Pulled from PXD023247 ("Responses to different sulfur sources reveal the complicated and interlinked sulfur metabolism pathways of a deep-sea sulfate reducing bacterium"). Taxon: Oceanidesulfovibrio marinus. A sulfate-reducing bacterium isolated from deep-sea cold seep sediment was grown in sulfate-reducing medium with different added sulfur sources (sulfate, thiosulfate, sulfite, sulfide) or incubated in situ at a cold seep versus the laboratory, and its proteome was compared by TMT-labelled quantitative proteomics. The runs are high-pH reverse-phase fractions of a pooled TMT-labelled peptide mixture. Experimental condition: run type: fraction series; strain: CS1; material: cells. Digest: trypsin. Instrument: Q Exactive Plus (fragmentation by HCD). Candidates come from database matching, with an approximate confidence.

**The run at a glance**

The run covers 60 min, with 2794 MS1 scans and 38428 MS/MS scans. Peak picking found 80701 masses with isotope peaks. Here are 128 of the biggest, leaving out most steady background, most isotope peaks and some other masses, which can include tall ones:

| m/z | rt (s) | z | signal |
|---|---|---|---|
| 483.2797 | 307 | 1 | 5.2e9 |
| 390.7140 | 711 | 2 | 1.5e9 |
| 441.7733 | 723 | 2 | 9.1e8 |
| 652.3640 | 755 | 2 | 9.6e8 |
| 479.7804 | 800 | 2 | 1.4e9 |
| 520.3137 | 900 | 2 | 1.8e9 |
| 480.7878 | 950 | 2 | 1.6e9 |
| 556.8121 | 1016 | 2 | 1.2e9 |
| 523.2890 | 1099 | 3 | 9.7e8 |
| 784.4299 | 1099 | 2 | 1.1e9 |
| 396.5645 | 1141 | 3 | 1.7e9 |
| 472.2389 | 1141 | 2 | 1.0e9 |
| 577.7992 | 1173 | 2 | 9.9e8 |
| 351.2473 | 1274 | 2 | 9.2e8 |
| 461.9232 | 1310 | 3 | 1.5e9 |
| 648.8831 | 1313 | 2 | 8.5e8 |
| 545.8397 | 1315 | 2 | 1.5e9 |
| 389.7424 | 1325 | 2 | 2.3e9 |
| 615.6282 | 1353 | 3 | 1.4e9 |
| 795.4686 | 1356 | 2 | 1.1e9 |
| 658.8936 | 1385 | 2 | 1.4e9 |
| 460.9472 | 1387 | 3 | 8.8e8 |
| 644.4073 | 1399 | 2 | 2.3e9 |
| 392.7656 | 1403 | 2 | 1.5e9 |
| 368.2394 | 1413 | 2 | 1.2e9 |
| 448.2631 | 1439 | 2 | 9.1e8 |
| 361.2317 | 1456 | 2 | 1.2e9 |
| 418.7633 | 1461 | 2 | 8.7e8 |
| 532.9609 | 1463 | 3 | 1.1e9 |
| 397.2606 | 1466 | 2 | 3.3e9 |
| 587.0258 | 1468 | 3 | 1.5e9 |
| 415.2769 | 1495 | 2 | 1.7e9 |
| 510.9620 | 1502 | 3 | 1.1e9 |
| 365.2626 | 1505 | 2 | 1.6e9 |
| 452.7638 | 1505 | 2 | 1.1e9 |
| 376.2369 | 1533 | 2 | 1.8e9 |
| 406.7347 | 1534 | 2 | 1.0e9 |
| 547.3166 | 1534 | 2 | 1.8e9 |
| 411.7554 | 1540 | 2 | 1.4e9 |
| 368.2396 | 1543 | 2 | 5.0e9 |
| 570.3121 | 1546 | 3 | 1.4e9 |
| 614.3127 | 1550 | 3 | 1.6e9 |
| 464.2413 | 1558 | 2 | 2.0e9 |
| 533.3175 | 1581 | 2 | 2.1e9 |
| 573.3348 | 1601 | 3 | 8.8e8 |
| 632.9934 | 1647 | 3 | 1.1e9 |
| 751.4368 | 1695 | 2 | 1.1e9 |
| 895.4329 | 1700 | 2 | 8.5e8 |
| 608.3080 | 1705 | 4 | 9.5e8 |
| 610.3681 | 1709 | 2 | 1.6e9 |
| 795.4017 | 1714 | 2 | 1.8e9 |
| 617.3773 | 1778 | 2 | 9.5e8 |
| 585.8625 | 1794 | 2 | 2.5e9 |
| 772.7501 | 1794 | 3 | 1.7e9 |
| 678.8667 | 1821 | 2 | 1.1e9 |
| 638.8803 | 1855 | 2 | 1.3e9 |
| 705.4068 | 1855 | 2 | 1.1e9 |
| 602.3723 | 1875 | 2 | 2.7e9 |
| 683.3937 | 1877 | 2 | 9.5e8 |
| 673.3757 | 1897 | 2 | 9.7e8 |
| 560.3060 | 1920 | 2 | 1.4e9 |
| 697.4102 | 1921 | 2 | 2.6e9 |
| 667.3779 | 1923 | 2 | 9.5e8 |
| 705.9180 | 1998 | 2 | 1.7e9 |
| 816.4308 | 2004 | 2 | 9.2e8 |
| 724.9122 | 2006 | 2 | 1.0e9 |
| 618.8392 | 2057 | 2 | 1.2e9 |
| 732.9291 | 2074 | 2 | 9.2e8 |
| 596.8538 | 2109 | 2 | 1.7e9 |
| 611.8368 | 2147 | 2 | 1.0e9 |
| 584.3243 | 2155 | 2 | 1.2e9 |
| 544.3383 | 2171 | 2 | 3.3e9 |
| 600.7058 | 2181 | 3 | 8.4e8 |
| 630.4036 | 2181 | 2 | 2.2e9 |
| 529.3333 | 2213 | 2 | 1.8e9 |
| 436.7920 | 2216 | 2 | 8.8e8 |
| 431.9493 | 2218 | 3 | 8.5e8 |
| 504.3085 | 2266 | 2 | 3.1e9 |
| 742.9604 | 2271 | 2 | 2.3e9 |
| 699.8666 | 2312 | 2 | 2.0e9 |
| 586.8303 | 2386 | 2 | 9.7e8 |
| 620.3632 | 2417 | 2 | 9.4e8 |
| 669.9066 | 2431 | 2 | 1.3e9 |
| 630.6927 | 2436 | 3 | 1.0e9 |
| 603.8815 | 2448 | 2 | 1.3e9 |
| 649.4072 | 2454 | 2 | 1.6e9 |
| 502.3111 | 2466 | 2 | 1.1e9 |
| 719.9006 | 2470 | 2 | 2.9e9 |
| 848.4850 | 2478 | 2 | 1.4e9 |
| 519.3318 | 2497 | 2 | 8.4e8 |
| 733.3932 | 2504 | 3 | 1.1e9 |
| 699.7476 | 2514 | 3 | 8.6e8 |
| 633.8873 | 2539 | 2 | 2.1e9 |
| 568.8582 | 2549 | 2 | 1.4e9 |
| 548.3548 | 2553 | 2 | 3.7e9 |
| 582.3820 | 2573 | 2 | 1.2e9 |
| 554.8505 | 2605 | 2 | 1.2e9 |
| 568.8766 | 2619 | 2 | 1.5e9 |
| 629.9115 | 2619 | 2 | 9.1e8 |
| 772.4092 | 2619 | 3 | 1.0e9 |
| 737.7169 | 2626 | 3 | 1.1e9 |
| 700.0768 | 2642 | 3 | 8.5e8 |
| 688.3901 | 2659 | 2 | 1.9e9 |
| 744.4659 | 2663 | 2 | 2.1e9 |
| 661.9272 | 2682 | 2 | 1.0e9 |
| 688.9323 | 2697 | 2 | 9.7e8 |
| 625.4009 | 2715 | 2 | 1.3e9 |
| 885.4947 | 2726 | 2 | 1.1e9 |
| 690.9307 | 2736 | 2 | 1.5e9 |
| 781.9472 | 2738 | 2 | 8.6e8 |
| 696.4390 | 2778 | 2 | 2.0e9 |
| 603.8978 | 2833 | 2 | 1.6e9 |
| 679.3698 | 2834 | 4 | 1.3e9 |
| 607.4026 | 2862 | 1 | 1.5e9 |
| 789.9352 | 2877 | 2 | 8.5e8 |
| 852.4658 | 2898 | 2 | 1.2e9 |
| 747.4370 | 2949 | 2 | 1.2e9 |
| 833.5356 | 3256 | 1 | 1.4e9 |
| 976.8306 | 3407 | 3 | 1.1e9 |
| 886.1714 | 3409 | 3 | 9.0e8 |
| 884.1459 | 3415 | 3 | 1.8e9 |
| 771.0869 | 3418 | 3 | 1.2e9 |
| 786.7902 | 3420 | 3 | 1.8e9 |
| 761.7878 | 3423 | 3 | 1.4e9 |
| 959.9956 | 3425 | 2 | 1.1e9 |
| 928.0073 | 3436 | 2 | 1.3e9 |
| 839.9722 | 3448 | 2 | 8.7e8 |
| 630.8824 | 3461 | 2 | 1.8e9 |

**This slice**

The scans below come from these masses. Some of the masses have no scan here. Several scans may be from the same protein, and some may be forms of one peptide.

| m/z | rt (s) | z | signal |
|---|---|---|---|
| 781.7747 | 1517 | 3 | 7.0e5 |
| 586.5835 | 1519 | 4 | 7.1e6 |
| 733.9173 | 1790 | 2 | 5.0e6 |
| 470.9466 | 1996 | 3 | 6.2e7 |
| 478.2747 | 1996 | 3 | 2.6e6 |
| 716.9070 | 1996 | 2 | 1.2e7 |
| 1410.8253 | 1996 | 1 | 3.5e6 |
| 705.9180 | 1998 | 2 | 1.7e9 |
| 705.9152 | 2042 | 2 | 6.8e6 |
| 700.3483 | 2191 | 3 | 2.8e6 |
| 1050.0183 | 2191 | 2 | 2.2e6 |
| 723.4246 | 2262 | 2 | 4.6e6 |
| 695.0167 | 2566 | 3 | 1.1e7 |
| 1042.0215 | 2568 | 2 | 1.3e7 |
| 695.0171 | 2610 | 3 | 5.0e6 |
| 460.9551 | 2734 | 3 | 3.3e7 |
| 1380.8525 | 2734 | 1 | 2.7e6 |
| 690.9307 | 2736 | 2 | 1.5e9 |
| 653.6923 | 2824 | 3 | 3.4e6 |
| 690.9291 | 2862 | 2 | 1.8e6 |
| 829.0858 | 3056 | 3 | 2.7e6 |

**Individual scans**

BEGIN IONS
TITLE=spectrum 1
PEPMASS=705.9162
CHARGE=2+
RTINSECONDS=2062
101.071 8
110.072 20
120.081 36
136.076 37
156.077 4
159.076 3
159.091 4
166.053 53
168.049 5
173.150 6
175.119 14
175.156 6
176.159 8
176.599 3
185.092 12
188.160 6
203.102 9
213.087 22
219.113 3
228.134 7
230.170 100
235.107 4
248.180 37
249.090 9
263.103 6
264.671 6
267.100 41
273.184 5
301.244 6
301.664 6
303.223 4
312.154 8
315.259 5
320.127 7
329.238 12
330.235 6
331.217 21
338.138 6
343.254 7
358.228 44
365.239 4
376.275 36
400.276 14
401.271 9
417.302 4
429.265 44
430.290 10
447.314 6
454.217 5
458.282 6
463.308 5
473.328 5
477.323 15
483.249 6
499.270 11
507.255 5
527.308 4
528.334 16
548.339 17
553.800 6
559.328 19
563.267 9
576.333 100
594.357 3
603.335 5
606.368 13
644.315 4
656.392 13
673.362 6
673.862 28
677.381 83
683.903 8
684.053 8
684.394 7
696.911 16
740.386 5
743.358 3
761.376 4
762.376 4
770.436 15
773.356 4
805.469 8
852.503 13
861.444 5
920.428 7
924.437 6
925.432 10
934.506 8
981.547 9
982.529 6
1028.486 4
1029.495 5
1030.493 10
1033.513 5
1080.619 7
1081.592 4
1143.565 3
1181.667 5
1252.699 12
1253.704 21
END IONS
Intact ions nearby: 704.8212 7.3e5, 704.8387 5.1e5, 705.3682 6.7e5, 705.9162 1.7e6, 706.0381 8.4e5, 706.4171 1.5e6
ID: (+229.16)-TVEFVETK(+229.16)
Confidence: 99%
Peak assignments: 120.081 imm(F); 230.170 intact tag; 303.223 a1; 331.217 b1; 376.275 y1; 430.290 b2; 477.323 y2; 559.328 b3; 606.368 y3; 696.911 p-H2O^2; 805.469 b5; 852.503 y5; 934.506 b6; 981.547 y6; 1080.619 y7

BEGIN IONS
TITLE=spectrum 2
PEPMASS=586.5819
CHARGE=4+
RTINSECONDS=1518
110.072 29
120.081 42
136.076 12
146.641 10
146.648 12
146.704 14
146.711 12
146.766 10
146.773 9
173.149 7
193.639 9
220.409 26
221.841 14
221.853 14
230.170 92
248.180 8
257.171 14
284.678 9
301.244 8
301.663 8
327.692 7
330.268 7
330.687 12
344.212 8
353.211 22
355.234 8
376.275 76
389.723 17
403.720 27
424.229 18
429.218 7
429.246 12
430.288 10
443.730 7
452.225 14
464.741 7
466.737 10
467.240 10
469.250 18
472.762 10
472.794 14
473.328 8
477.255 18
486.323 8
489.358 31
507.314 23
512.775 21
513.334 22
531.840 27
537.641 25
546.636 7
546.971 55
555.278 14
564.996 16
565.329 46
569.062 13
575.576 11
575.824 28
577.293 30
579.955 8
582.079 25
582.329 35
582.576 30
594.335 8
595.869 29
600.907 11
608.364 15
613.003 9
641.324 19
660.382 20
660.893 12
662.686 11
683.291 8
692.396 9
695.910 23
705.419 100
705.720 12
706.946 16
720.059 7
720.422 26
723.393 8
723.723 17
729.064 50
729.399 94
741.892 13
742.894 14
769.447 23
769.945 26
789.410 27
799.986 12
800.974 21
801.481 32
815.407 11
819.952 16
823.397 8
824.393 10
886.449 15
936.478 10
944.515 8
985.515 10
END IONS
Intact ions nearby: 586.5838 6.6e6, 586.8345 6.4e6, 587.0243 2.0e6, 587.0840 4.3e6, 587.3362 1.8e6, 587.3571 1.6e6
ID: (+229.16)-RYQEFAEQK(+229.16)PTMK(+229.16)
Confidence: 99%
Peak assignments: 120.081 imm(F); 136.076 imm(Y); 193.639 b1^2; 230.170 intact tag; 330.687 b3-NH3^2; 353.211 y4^2; 376.275 y1; 403.720 b4^2; 477.255 b5^2; 507.314 y2; 512.775 b6^2; 531.840 y5^2; 546.971 b9^3; 577.293 b7^2; 582.079 p-H2O^4; 582.329 p-NH3^4; 582.576 p-NH3^4+i; 595.869 y6^2; 608.364 y3; 613.003 b11^3; 641.324 b8^2; 695.910 y8^2; 705.419 y4; 769.447 y9^2; 769.945 y9^2+i; 789.410 b4-NH3; 819.952 b9^2; 936.478 b5-NH3

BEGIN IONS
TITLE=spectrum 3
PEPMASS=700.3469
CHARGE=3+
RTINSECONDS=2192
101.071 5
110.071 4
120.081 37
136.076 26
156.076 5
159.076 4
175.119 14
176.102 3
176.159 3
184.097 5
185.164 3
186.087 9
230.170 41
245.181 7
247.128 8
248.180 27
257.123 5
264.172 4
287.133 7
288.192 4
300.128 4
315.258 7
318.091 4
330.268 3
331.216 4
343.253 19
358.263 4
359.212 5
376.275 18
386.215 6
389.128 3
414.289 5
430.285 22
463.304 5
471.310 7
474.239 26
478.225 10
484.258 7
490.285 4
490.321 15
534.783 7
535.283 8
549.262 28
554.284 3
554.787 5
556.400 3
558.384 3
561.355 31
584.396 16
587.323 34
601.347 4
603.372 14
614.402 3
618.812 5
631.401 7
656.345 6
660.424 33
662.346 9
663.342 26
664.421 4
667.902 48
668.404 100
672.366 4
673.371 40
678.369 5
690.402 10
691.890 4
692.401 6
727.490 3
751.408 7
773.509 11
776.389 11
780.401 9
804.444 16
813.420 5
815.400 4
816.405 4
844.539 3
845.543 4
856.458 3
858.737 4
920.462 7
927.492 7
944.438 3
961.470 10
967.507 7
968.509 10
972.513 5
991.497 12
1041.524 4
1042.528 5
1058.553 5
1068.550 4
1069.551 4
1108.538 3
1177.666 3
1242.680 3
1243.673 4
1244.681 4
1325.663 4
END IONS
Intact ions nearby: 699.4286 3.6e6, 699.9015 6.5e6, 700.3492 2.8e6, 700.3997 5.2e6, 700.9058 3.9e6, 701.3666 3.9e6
ID: (+229.16)-M(+15.99)LISN(+0.98)DAFGQNIASSER
Confidence: 70%
Peak assignments: 101.071 imm(Q); 120.081 imm(F); 175.119 y1; 230.170 intact tag; 287.133 y2-NH3; 478.225 y4; 490.285 b2; 549.262 y5; 603.372 b3; 662.346 y6; 690.402 b4; 776.389 y7; 856.458 b6-CH4SO; 920.462 b6; 927.492 b7-CH4SO; 944.438 y9-NH3; 961.470 y9; 991.497 b7; 1108.538 y10

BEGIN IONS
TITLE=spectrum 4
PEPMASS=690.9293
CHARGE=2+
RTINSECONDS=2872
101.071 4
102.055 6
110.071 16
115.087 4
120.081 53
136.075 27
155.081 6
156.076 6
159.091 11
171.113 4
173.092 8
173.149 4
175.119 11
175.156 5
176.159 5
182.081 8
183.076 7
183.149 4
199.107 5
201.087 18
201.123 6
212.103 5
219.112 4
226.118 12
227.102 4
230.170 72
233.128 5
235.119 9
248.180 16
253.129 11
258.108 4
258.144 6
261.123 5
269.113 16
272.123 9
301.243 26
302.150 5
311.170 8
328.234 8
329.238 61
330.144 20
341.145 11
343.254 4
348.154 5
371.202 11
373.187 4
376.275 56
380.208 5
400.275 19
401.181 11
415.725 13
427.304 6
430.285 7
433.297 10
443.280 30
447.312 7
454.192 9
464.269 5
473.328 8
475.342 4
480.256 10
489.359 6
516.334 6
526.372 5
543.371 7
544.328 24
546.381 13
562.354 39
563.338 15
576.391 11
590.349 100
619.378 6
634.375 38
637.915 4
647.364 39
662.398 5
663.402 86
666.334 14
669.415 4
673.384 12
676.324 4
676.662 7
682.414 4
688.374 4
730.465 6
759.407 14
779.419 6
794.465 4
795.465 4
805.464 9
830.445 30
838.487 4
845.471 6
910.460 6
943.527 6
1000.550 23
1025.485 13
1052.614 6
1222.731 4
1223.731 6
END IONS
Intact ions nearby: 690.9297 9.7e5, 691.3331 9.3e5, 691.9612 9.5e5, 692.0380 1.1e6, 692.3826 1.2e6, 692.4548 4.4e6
ID: (+229.16)-VTLFDTVK(+229.16)
Confidence: 95%
Peak assignments: 120.081 imm(F); 230.170 intact tag; 301.243 a1; 329.238 b1; 376.275 y1; 430.285 b2; 475.342 y2; 543.371 b3; 576.391 y3; 682.414 p-NH3^2; 805.464 b5; 838.487 y5; 1052.614 y7

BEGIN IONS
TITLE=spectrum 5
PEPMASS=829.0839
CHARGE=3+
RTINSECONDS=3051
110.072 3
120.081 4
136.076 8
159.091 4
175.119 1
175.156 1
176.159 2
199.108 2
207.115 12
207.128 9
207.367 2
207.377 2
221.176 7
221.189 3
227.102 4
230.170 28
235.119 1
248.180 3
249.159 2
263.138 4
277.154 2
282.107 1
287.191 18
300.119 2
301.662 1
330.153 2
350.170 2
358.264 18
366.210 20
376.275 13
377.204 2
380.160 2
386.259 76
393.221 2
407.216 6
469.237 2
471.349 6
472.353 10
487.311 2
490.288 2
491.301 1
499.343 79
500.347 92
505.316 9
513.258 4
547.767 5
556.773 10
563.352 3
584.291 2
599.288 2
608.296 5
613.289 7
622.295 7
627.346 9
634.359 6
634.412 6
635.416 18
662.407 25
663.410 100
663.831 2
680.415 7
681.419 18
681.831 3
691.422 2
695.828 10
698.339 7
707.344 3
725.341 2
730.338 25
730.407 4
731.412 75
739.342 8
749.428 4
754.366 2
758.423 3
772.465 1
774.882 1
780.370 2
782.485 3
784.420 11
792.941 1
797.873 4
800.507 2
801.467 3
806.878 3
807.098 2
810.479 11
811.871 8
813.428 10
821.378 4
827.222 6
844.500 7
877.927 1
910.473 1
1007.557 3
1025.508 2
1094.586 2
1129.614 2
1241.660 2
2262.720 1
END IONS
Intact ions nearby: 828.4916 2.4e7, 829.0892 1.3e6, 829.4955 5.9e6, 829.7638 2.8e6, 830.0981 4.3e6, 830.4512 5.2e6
ID: (+229.16)-M(+15.99)LHWPDSMFSYIPEEK(+229.16) via the M+1 peak
Confidence: 99%
Peak assignments: 110.072 imm(H); 120.081 imm(F); 136.076 imm(Y); 159.091 imm(W); 230.170 intact tag; 282.107 int. PDS-H2O; 300.119 int. PDS; 358.264 y1-H2O; 366.210 y4^2; 376.275 y1; 377.204 b1; 407.216 b4^2; 487.311 y2-H2O; 490.288 b2; 505.316 y2; 513.258 b6^2; 547.767 b7-H2O^2; 556.773 b7^2; 563.352 b3-CH4SO; 613.289 b8-H2O^2; 622.295 b8^2; 627.346 b3; 634.359 y3; 695.828 b9^2; 730.338 b10-H2O^2; 731.412 y4; 739.342 b10^2; 749.428 b4-CH4SO; 811.871 b11-H2O^2; 813.428 b4; 844.500 y5; 910.473 b5; 1007.557 y6; 1025.508 b6; 1094.586 y7; 1241.660 y8

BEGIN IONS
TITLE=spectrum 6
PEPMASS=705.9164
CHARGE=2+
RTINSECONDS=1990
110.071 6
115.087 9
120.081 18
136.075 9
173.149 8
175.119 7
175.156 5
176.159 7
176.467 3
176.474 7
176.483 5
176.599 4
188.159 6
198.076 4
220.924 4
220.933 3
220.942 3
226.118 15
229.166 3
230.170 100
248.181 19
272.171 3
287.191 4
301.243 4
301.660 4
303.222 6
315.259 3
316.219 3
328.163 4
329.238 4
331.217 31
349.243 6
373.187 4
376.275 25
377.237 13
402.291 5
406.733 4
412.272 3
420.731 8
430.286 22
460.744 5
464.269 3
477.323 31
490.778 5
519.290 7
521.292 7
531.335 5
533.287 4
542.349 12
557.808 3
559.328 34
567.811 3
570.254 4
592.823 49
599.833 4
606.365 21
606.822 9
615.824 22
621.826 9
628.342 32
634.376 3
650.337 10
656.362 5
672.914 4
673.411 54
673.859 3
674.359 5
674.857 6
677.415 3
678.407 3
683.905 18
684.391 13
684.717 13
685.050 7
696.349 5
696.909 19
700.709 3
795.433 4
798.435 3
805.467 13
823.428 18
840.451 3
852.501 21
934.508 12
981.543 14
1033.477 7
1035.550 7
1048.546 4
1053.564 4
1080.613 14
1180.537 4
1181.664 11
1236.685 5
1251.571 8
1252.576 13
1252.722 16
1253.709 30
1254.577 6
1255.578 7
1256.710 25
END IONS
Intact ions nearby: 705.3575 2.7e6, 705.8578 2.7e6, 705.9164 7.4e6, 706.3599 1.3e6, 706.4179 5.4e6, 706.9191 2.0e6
The same precursor as scan 1. Shared peaks include that scan's b5, b6, y1, y2, y3, y5, y6 and y7.
ID: (+229.16)-TVEFVETK(+229.16)
Confidence: 98%
Peak assignments: 120.081 imm(F); 230.170 intact tag; 303.222 a1; 331.217 b1; 376.275 y1; 402.291 a2; 412.272 b2-H2O; 430.286 b2; 477.323 y2; 531.335 a3; 559.328 b3; 606.365 y3; 696.909 p-H2O^2; 805.467 b5; 852.501 y5; 934.508 b6; 981.543 y6; 1035.550 b7; 1080.613 y7

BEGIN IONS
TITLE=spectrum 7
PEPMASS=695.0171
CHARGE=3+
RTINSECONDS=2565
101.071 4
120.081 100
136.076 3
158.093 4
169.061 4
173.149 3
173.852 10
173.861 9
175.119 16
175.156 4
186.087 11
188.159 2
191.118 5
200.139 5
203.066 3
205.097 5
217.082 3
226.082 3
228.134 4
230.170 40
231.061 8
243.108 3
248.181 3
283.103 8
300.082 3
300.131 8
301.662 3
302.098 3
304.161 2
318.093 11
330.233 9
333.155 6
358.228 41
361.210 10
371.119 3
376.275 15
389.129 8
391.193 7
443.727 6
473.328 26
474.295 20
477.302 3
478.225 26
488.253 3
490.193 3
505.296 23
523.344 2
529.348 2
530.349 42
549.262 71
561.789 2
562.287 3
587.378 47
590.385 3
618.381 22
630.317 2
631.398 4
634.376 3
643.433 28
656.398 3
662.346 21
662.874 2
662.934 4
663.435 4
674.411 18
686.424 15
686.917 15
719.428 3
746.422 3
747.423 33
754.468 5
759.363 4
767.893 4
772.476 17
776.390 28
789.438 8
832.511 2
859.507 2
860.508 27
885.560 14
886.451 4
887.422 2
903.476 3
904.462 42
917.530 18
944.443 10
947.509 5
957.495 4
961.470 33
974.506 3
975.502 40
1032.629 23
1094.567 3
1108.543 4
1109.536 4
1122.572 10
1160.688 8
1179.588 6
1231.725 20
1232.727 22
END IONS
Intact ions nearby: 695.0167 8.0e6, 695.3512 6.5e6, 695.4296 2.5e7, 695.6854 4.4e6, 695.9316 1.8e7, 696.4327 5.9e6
ID: (+229.16)-MLISN(+0.98)DAFGQNIASSER
Confidence: 95%
Peak assignments: 101.071 imm(Q); 120.081 imm(F); 158.093 y1-NH3; 175.119 y1; 186.087 int. GQ; 200.139 int. NI-CO; 203.066 int. SN(+0.98); 205.097 int. FG; 217.082 int. SE; 228.134 int. NI; 230.170 intact tag; 231.061 int. N(+0.98)D; 243.108 int. QN; 300.082 int. SN(+0.98)D-H2O; 300.131 int. GQN; 302.098 int. N(+0.98)DA; 304.161 y2; 318.093 int. SN(+0.98)D; 333.155 int. FGQ; 361.210 b1; 389.129 int. SN(+0.98)DA; 391.193 y3; 443.727 y8-H2O^2; 474.295 b2; 478.225 y4; 549.262 y5; 587.378 b3; 656.398 b4-H2O; 662.346 y6; 674.411 b4; 759.363 y7-NH3; 776.390 y7; 789.438 b5; 886.451 b6-H2O; 904.462 b6; 944.443 y9-NH3; 947.509 a7; 957.495 b7-H2O; 961.470 y9; 975.502 b7; 1094.567 a8; 1108.543 y10; 1122.572 b8; 1179.588 b9

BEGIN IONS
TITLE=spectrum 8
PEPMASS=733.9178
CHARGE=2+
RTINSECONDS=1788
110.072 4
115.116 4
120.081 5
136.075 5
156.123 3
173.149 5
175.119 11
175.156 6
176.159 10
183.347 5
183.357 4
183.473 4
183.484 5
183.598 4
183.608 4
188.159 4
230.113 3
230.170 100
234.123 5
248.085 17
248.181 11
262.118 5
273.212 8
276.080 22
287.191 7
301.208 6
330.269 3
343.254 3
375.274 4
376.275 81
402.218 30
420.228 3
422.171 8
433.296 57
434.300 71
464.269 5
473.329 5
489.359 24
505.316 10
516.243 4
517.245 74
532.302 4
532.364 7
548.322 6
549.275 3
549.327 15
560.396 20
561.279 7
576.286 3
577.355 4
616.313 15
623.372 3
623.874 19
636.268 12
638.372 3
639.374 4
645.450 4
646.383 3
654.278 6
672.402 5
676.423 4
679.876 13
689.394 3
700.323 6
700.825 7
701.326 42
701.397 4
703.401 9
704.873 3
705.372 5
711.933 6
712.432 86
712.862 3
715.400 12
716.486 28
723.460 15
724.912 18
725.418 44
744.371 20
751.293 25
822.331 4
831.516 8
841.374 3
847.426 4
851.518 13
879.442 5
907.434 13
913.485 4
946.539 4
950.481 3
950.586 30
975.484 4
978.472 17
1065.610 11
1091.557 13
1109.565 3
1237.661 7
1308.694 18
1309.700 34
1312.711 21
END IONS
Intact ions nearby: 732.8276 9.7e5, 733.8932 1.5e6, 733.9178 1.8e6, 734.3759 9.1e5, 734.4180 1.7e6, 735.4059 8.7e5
ID: (+229.16)-GDDVQYALK(+229.16)
Confidence: 99%
Peak assignments: 136.075 imm(Y); 230.170 intact tag; 287.191 b1; 376.275 y1; 402.218 b2; 489.359 y2; 517.245 b3; 560.396 y3; 616.313 b4; 723.460 y4; 724.912 p-H2O^2; 744.371 b5; 851.518 y5; 879.442 a6; 907.434 b6; 950.481 a7; 950.586 y6; 978.472 b7; 1065.610 y7; 1091.557 b8

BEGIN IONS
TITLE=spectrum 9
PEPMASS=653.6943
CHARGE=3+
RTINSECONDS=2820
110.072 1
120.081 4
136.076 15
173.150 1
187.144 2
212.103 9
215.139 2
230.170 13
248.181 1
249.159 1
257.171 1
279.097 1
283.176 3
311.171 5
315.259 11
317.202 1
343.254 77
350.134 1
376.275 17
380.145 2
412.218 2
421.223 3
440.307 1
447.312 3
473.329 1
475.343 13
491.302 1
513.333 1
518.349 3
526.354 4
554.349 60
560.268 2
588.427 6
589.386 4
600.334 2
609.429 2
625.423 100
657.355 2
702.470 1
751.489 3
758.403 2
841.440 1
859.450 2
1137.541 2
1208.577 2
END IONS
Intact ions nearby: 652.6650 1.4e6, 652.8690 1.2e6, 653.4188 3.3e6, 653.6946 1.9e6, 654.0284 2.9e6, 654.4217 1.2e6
ID: (+229.16)-SPWGTTYN(+0.98)AYLVK(+229.16)
Confidence: 98%
Peak assignments: 136.076 imm(Y); 230.170 intact tag; 317.202 b1; 376.275 y1; 475.343 y2; 588.427 y3; 600.334 b3; 657.355 b4; 751.489 y4; 758.403 b5; 841.440 b6-H2O; 859.450 b6; 1137.541 b8; 1208.577 b9

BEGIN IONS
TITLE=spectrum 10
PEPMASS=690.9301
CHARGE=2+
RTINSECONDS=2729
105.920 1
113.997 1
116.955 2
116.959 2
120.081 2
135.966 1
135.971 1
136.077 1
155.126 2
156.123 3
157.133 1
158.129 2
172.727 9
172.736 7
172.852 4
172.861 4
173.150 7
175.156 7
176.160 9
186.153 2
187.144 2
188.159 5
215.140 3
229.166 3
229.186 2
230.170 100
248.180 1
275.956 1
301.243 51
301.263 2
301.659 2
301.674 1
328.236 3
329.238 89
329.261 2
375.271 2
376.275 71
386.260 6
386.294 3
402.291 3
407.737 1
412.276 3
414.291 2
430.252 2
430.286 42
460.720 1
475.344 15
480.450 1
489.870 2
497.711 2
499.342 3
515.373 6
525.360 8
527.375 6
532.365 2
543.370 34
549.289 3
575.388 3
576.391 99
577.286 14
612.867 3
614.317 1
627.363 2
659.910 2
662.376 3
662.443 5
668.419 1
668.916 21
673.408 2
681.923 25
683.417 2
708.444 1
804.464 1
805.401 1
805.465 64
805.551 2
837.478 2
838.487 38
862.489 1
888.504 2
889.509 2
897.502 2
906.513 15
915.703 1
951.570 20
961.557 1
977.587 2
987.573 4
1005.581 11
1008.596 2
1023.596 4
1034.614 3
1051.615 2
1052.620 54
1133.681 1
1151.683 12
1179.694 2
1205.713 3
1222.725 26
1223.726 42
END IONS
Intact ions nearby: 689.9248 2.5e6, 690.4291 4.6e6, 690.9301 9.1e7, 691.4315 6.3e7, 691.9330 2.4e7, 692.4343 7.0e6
The same precursor as scan 4, but 2 min earlier. Shared peaks include that scan's b2, b3, b5, y1, y2, y3, y5 and y7.
ID: (+229.16)-VTLFDTVK(+229.16)
Confidence: 95%
Peak assignments: 120.081 imm(F); 187.144 int. TL-CO; 215.140 int. TL; 230.170 intact tag; 301.243 a1; 329.238 b1; 376.275 y1; 402.291 a2; 412.276 b2-H2O; 430.286 b2; 475.344 y2; 515.373 a3; 525.360 b3-H2O; 543.370 b3; 576.391 y3; 673.408 y4-H2O; 681.923 p-H2O^2; 805.465 b5; 838.487 y5; 888.504 b6-H2O; 889.509 b6-H2O+i; 906.513 b6; 951.570 y6; 977.587 a7; 987.573 b7-H2O; 1005.581 b7; 1034.614 y7-H2O; 1052.620 y7

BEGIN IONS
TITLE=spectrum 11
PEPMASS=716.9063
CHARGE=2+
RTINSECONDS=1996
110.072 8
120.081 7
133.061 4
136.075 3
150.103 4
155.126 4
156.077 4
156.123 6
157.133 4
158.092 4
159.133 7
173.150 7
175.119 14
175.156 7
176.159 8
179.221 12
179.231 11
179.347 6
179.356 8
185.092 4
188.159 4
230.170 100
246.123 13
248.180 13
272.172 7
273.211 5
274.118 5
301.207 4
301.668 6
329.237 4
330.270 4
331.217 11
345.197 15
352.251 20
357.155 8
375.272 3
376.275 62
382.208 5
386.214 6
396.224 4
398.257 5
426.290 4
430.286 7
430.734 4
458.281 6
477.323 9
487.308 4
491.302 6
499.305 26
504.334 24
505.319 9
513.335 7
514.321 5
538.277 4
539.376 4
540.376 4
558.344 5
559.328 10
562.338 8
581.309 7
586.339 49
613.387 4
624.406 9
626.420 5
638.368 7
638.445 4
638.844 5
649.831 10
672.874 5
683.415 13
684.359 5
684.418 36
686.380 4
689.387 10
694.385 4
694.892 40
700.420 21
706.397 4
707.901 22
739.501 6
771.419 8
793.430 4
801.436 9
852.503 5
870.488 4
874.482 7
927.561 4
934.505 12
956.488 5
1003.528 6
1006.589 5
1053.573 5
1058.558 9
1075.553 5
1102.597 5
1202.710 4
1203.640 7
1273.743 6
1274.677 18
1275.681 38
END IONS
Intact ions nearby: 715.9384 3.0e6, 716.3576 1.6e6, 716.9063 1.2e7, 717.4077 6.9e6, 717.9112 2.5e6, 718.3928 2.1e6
Compared with scan 6, the neutral mass is about 21.98 Da heavier. The peaks in common include that scan's b1, b2, b3, y1 and y2. Shifted by that mass: that scan's b6 to 956.488, y5 to 874.482, y6 to 1003.528, y7 to 1102.597.
ID: (+229.16)-TVEFVETK(+229.16), carrying a sodium ion in place of a proton (+21.982 Da) at an undetermined site
Confidence: 90%
Peak assignments: 120.081 imm(F); 230.170 intact tag; 331.217 b1; 376.275 y1; 430.286 b2; 477.323 y2; 559.328 b3; 706.397 b4; 707.901 p-H2O^2; 874.482 y5; 956.488 b6; 1003.528 y6; 1102.597 y7

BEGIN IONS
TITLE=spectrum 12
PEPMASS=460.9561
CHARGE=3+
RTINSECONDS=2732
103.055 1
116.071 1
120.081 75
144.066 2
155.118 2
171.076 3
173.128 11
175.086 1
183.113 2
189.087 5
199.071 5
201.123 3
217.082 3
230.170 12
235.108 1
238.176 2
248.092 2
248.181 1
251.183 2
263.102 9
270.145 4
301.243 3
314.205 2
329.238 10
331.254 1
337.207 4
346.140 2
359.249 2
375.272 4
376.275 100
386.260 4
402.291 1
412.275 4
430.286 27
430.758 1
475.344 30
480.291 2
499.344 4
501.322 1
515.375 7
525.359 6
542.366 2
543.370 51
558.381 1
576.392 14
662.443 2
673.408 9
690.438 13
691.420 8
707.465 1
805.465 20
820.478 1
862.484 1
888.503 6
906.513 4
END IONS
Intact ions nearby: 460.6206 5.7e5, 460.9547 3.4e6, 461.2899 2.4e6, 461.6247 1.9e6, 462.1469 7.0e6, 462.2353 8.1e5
Same neutral mass as scan 10, in a different charge state and at about the same time. Recurring here: scan 10's b1, b2, b3, b5, b6, y1, y2 and y3.
ID: (+229.16)-VTLFDTVK(+229.16)
Confidence: 99%
Peak assignments: 120.081 imm(F); 173.128 int. TV-CO; 183.113 int. TV-H2O; 189.087 int. DT-CO; 199.071 int. DT-H2O; 201.123 int. TV; 217.082 int. DT; 230.170 intact tag; 235.108 int. FD-CO; 238.176 y2^2; 263.102 int. FD; 301.243 a1; 329.238 b1; 337.207 y4-H2O^2; 359.249 y1-NH3; 376.275 y1; 402.291 a2; 412.275 b2-H2O; 430.286 b2; 475.344 y2; 515.375 a3; 525.359 b3-H2O; 543.370 b3; 558.381 y3-H2O; 576.392 y3; 662.443 a4; 673.408 y4-H2O; 690.438 b4; 691.420 y4; 805.465 b5; 820.478 y5-H2O; 888.503 b6-H2O; 906.513 b6

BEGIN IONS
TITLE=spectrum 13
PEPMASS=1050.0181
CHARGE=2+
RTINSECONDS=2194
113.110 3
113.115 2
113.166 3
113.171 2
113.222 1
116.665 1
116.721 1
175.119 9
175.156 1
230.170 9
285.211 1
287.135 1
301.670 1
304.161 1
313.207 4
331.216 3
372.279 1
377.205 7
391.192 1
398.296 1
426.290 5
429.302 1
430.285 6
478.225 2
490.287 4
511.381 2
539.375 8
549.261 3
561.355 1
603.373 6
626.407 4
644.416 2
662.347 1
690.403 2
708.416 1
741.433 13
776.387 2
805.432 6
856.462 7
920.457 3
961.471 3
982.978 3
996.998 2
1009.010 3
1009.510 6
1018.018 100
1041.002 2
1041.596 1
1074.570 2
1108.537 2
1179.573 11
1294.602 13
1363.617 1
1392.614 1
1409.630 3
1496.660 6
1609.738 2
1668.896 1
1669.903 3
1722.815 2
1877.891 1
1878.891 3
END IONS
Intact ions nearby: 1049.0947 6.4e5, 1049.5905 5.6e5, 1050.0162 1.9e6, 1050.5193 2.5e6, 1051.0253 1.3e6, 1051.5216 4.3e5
Compared with scan 7, the neutral mass is about 15.99 Da heavier. The peaks in common include scan 7's y2, y3, y4, y5, y6, y7, y9 and y10. Shifted by that mass: that scan's b1 to 377.205, b2 to 490.287, b3 to 603.373, b4 to 690.403, b5 to 805.432.
ID: (+229.16)-M(+15.99)LISN(+0.98)DAFGQNIASSER
Confidence: 99%
Peak assignments: 175.119 y1; 230.170 intact tag; 287.135 y2-NH3; 304.161 y2; 377.205 b1; 391.192 y3; 426.290 b2-CH4SO; 478.225 y4; 490.287 b2; 539.375 b3-CH4SO; 549.261 y5; 603.373 b3; 626.407 b4-CH4SO; 662.347 y6; 690.403 b4; 741.433 b5-CH4SO; 776.387 y7; 805.432 b5; 856.462 b6-CH4SO; 920.457 b6; 961.471 y9; 1018.018 p-CH4SO^2; 1041.002 p-H2O^2; 1074.570 b8-CH4SO; 1108.537 y10; 1179.573 y11; 1294.602 y12; 1409.630 y13; 1496.660 y14; 1609.738 y15; 1722.815 y16

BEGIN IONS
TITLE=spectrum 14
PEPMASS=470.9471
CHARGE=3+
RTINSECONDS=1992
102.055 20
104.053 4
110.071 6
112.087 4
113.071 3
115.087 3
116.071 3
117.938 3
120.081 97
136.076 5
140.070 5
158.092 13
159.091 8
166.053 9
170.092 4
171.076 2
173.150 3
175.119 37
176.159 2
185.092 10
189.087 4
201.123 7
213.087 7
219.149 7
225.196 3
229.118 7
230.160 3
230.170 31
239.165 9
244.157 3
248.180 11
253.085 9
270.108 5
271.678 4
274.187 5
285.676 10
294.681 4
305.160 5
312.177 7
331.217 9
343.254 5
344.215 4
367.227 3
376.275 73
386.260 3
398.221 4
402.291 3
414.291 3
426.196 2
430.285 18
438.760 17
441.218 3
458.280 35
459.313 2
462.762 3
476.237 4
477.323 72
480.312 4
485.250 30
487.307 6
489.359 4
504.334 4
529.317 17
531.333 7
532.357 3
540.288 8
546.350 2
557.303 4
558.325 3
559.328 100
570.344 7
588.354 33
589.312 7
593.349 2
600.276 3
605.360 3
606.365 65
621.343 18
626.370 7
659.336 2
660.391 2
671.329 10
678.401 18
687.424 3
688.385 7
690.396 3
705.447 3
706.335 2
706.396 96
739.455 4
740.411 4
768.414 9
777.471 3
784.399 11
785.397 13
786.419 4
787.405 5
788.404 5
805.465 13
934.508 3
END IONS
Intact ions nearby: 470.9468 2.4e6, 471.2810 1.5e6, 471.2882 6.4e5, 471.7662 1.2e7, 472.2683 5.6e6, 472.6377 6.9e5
Same neutral mass as scan 6, in a different charge state and at about the same time. The peaks in common include that scan's b1, b2, b3, b5, b6, y1, y2 and y3.
ID: (+229.16)-TVEFVETK(+229.16)
Confidence: 99%
Peak assignments: 102.055 imm(E); 120.081 imm(F); 201.123 int. VE-CO; 229.118 int. VE; 230.160 y2-H2O^2; 230.170 intact tag; 239.165 y2^2; 294.681 y3-H2O^2; 331.217 b1; 344.215 y4-H2O^2; 376.275 y1; 402.291 a2; 430.285 b2; 459.313 y2-H2O; 477.323 y2; 531.333 a3; 559.328 b3; 588.354 y3-H2O; 606.365 y3; 678.401 a4; 687.424 y4-H2O; 688.385 b4-H2O; 706.396 b4; 777.471 a5; 805.465 b5; 934.508 b6

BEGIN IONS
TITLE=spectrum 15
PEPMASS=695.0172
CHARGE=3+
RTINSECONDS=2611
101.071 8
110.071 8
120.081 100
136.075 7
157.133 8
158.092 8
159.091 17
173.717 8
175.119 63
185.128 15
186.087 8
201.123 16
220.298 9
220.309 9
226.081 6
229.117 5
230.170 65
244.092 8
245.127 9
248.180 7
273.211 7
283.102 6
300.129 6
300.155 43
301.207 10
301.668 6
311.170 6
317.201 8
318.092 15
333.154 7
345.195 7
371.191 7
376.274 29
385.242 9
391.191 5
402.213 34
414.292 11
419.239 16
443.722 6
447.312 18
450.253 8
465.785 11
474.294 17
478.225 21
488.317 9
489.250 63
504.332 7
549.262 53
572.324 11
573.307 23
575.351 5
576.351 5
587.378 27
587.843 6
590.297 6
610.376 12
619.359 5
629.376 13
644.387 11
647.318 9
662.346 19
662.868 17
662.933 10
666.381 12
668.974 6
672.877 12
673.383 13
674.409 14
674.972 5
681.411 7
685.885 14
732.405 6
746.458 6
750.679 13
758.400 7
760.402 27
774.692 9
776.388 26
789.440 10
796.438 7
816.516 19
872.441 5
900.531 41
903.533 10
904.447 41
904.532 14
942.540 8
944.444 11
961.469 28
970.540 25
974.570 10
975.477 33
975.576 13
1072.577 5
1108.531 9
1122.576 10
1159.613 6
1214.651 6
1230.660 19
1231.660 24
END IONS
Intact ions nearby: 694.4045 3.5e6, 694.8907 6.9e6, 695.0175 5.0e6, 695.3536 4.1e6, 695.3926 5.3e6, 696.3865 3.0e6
Same precursor as scan 7. Shared peaks include that scan's y1, y3, y4, y5, y6, y7, y9 and y10.
ID: (+229.16)-MLISN(+0.98)DAFGQNIASSER
Confidence: 98%
Peak assignments: 101.071 imm(Q); 120.081 imm(F); 158.092 y1-NH3; 175.119 y1; 230.170 intact tag; 300.129 int. GQN; 318.092 int. SN(+0.98)D; 333.154 int. FGQ; 391.191 y3; 443.722 y8-H2O^2; 474.294 b2; 478.225 y4; 549.262 y5; 587.378 b3; 590.297 y11^2; 662.346 y6; 674.409 b4; 776.388 y7; 789.440 b5; 904.447 y8; 944.444 y9-NH3; 961.469 y9; 1108.531 y10; 1122.576 b8

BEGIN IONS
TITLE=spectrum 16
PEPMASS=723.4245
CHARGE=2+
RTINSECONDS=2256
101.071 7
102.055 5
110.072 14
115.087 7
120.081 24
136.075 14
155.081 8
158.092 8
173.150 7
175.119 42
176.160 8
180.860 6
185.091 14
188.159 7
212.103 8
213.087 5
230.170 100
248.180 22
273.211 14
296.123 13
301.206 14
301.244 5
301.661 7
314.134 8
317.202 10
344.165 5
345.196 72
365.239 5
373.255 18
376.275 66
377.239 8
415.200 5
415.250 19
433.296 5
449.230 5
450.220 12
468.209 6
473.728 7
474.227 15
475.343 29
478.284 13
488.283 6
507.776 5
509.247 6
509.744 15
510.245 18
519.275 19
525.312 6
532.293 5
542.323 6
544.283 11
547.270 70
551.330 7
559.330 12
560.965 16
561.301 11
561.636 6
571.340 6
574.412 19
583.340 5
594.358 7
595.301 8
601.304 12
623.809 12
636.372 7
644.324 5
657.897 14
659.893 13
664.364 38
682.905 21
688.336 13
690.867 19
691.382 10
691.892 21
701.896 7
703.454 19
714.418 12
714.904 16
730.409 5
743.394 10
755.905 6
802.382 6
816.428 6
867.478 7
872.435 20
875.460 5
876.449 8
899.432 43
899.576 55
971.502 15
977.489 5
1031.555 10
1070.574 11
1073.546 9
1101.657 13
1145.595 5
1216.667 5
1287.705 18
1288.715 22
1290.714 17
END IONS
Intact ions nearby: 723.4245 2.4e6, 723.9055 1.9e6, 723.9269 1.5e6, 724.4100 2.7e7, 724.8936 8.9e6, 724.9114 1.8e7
ID: (+229.16)-DW(+15.99)PVEVVK(+229.16)
Confidence: 90%
Peak assignments: 102.055 imm(E); 230.170 intact tag; 317.202 a1; 345.196 b1; 376.275 y1; 475.343 y2; 519.275 a2; 542.323 y7-H2O^2; 547.270 b2; 551.330 y7^2; 574.412 y3; 644.324 b3; 703.454 y4; 714.418 p-H2O^2; 714.904 p-NH3^2; 743.394 b4; 872.435 b5; 899.576 y6; 971.502 b6; 1070.574 b7; 1101.657 y7

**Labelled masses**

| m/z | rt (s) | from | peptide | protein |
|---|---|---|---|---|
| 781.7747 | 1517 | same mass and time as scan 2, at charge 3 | (+229.16)-RYQEFAEQK(+229.16)PTMK(+229.16) | FprA family A-type flavoprotein (A0A6P1ZEH7) |
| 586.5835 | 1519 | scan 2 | (+229.16)-RYQEFAEQK(+229.16)PTMK(+229.16) | FprA family A-type flavoprotein (A0A6P1ZEH7) |
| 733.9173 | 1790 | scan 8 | (+229.16)-GDDVQYALK(+229.16) | FprA family A-type flavoprotein (A0A6P1ZEH7) |
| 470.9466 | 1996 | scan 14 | (+229.16)-TVEFVETK(+229.16) | FprA family A-type flavoprotein (A0A6P1ZEH7) |
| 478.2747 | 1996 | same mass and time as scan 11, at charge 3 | (+229.16)-TVEFVETK(+229.16) + a sodium ion in place of a proton (+21.982 Da) (site open) | FprA family A-type flavoprotein (A0A6P1ZEH7) |
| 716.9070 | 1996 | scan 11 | (+229.16)-TVEFVETK(+229.16) plus a sodium ion in place of a proton (+21.982 Da), site not determined | FprA family A-type flavoprotein (A0A6P1ZEH7) |
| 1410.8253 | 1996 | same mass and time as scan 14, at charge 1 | (+229.16)-TVEFVETK(+229.16) | FprA family A-type flavoprotein (A0A6P1ZEH7) |
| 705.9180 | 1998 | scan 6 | (+229.16)-TVEFVETK(+229.16) | FprA family A-type flavoprotein (A0A6P1ZEH7) |
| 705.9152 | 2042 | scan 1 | (+229.16)-TVEFVETK(+229.16) | FprA family A-type flavoprotein (A0A6P1ZEH7) |
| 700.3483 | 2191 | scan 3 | (+229.16)-M(+15.99)LISN(+0.98)DAFGQNIASSER (uncertain) | FprA family A-type flavoprotein (A0A6P1ZEH7), if the peptide is right |
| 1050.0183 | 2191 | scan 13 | (+229.16)-M(+15.99)LISN(+0.98)DAFGQNIASSER | FprA family A-type flavoprotein (A0A6P1ZEH7) |
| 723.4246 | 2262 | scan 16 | (+229.16)-DW(+15.99)PVEVVK(+229.16) | FprA family A-type flavoprotein (A0A6P1ZEH7) |
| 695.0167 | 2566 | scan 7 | (+229.16)-MLISN(+0.98)DAFGQNIASSER | FprA family A-type flavoprotein (A0A6P1ZEH7) |
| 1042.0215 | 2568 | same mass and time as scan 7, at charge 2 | (+229.16)-MLISN(+0.98)DAFGQNIASSER | FprA family A-type flavoprotein (A0A6P1ZEH7) |
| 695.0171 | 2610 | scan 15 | (+229.16)-MLISN(+0.98)DAFGQNIASSER | FprA family A-type flavoprotein (A0A6P1ZEH7) |
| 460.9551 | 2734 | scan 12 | (+229.16)-VTLFDTVK(+229.16) | FprA family A-type flavoprotein (A0A6P1ZEH7) |
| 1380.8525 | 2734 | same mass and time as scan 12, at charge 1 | (+229.16)-VTLFDTVK(+229.16) | FprA family A-type flavoprotein (A0A6P1ZEH7) |
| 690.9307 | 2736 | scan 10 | (+229.16)-VTLFDTVK(+229.16) | FprA family A-type flavoprotein (A0A6P1ZEH7) |
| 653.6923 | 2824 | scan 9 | (+229.16)-SPWGTTYN(+0.98)AYLVK(+229.16) | FprA family A-type flavoprotein (A0A6P1ZEH7) |
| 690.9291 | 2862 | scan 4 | (+229.16)-VTLFDTVK(+229.16) | FprA family A-type flavoprotein (A0A6P1ZEH7) |
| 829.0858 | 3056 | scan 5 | (+229.16)-M(+15.99)LHWPDSMFSYIPEEK(+229.16) via the M+1 peak | FprA family A-type flavoprotein (A0A6P1ZEH7) |

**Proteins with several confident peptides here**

- Scans 1, 2, 4, 5, 6, 7, 8, 9, 10, 11, 12, 13, 14, 15 and 16: 8 peptides of FprA family A-type flavoprotein (DQK91_13865, A0A6P1ZEH7). These scans cover residues 29-41, 45-52, 120-127, 138-178 and 234-255 of its 403 residues. Scan 3 may belong here too.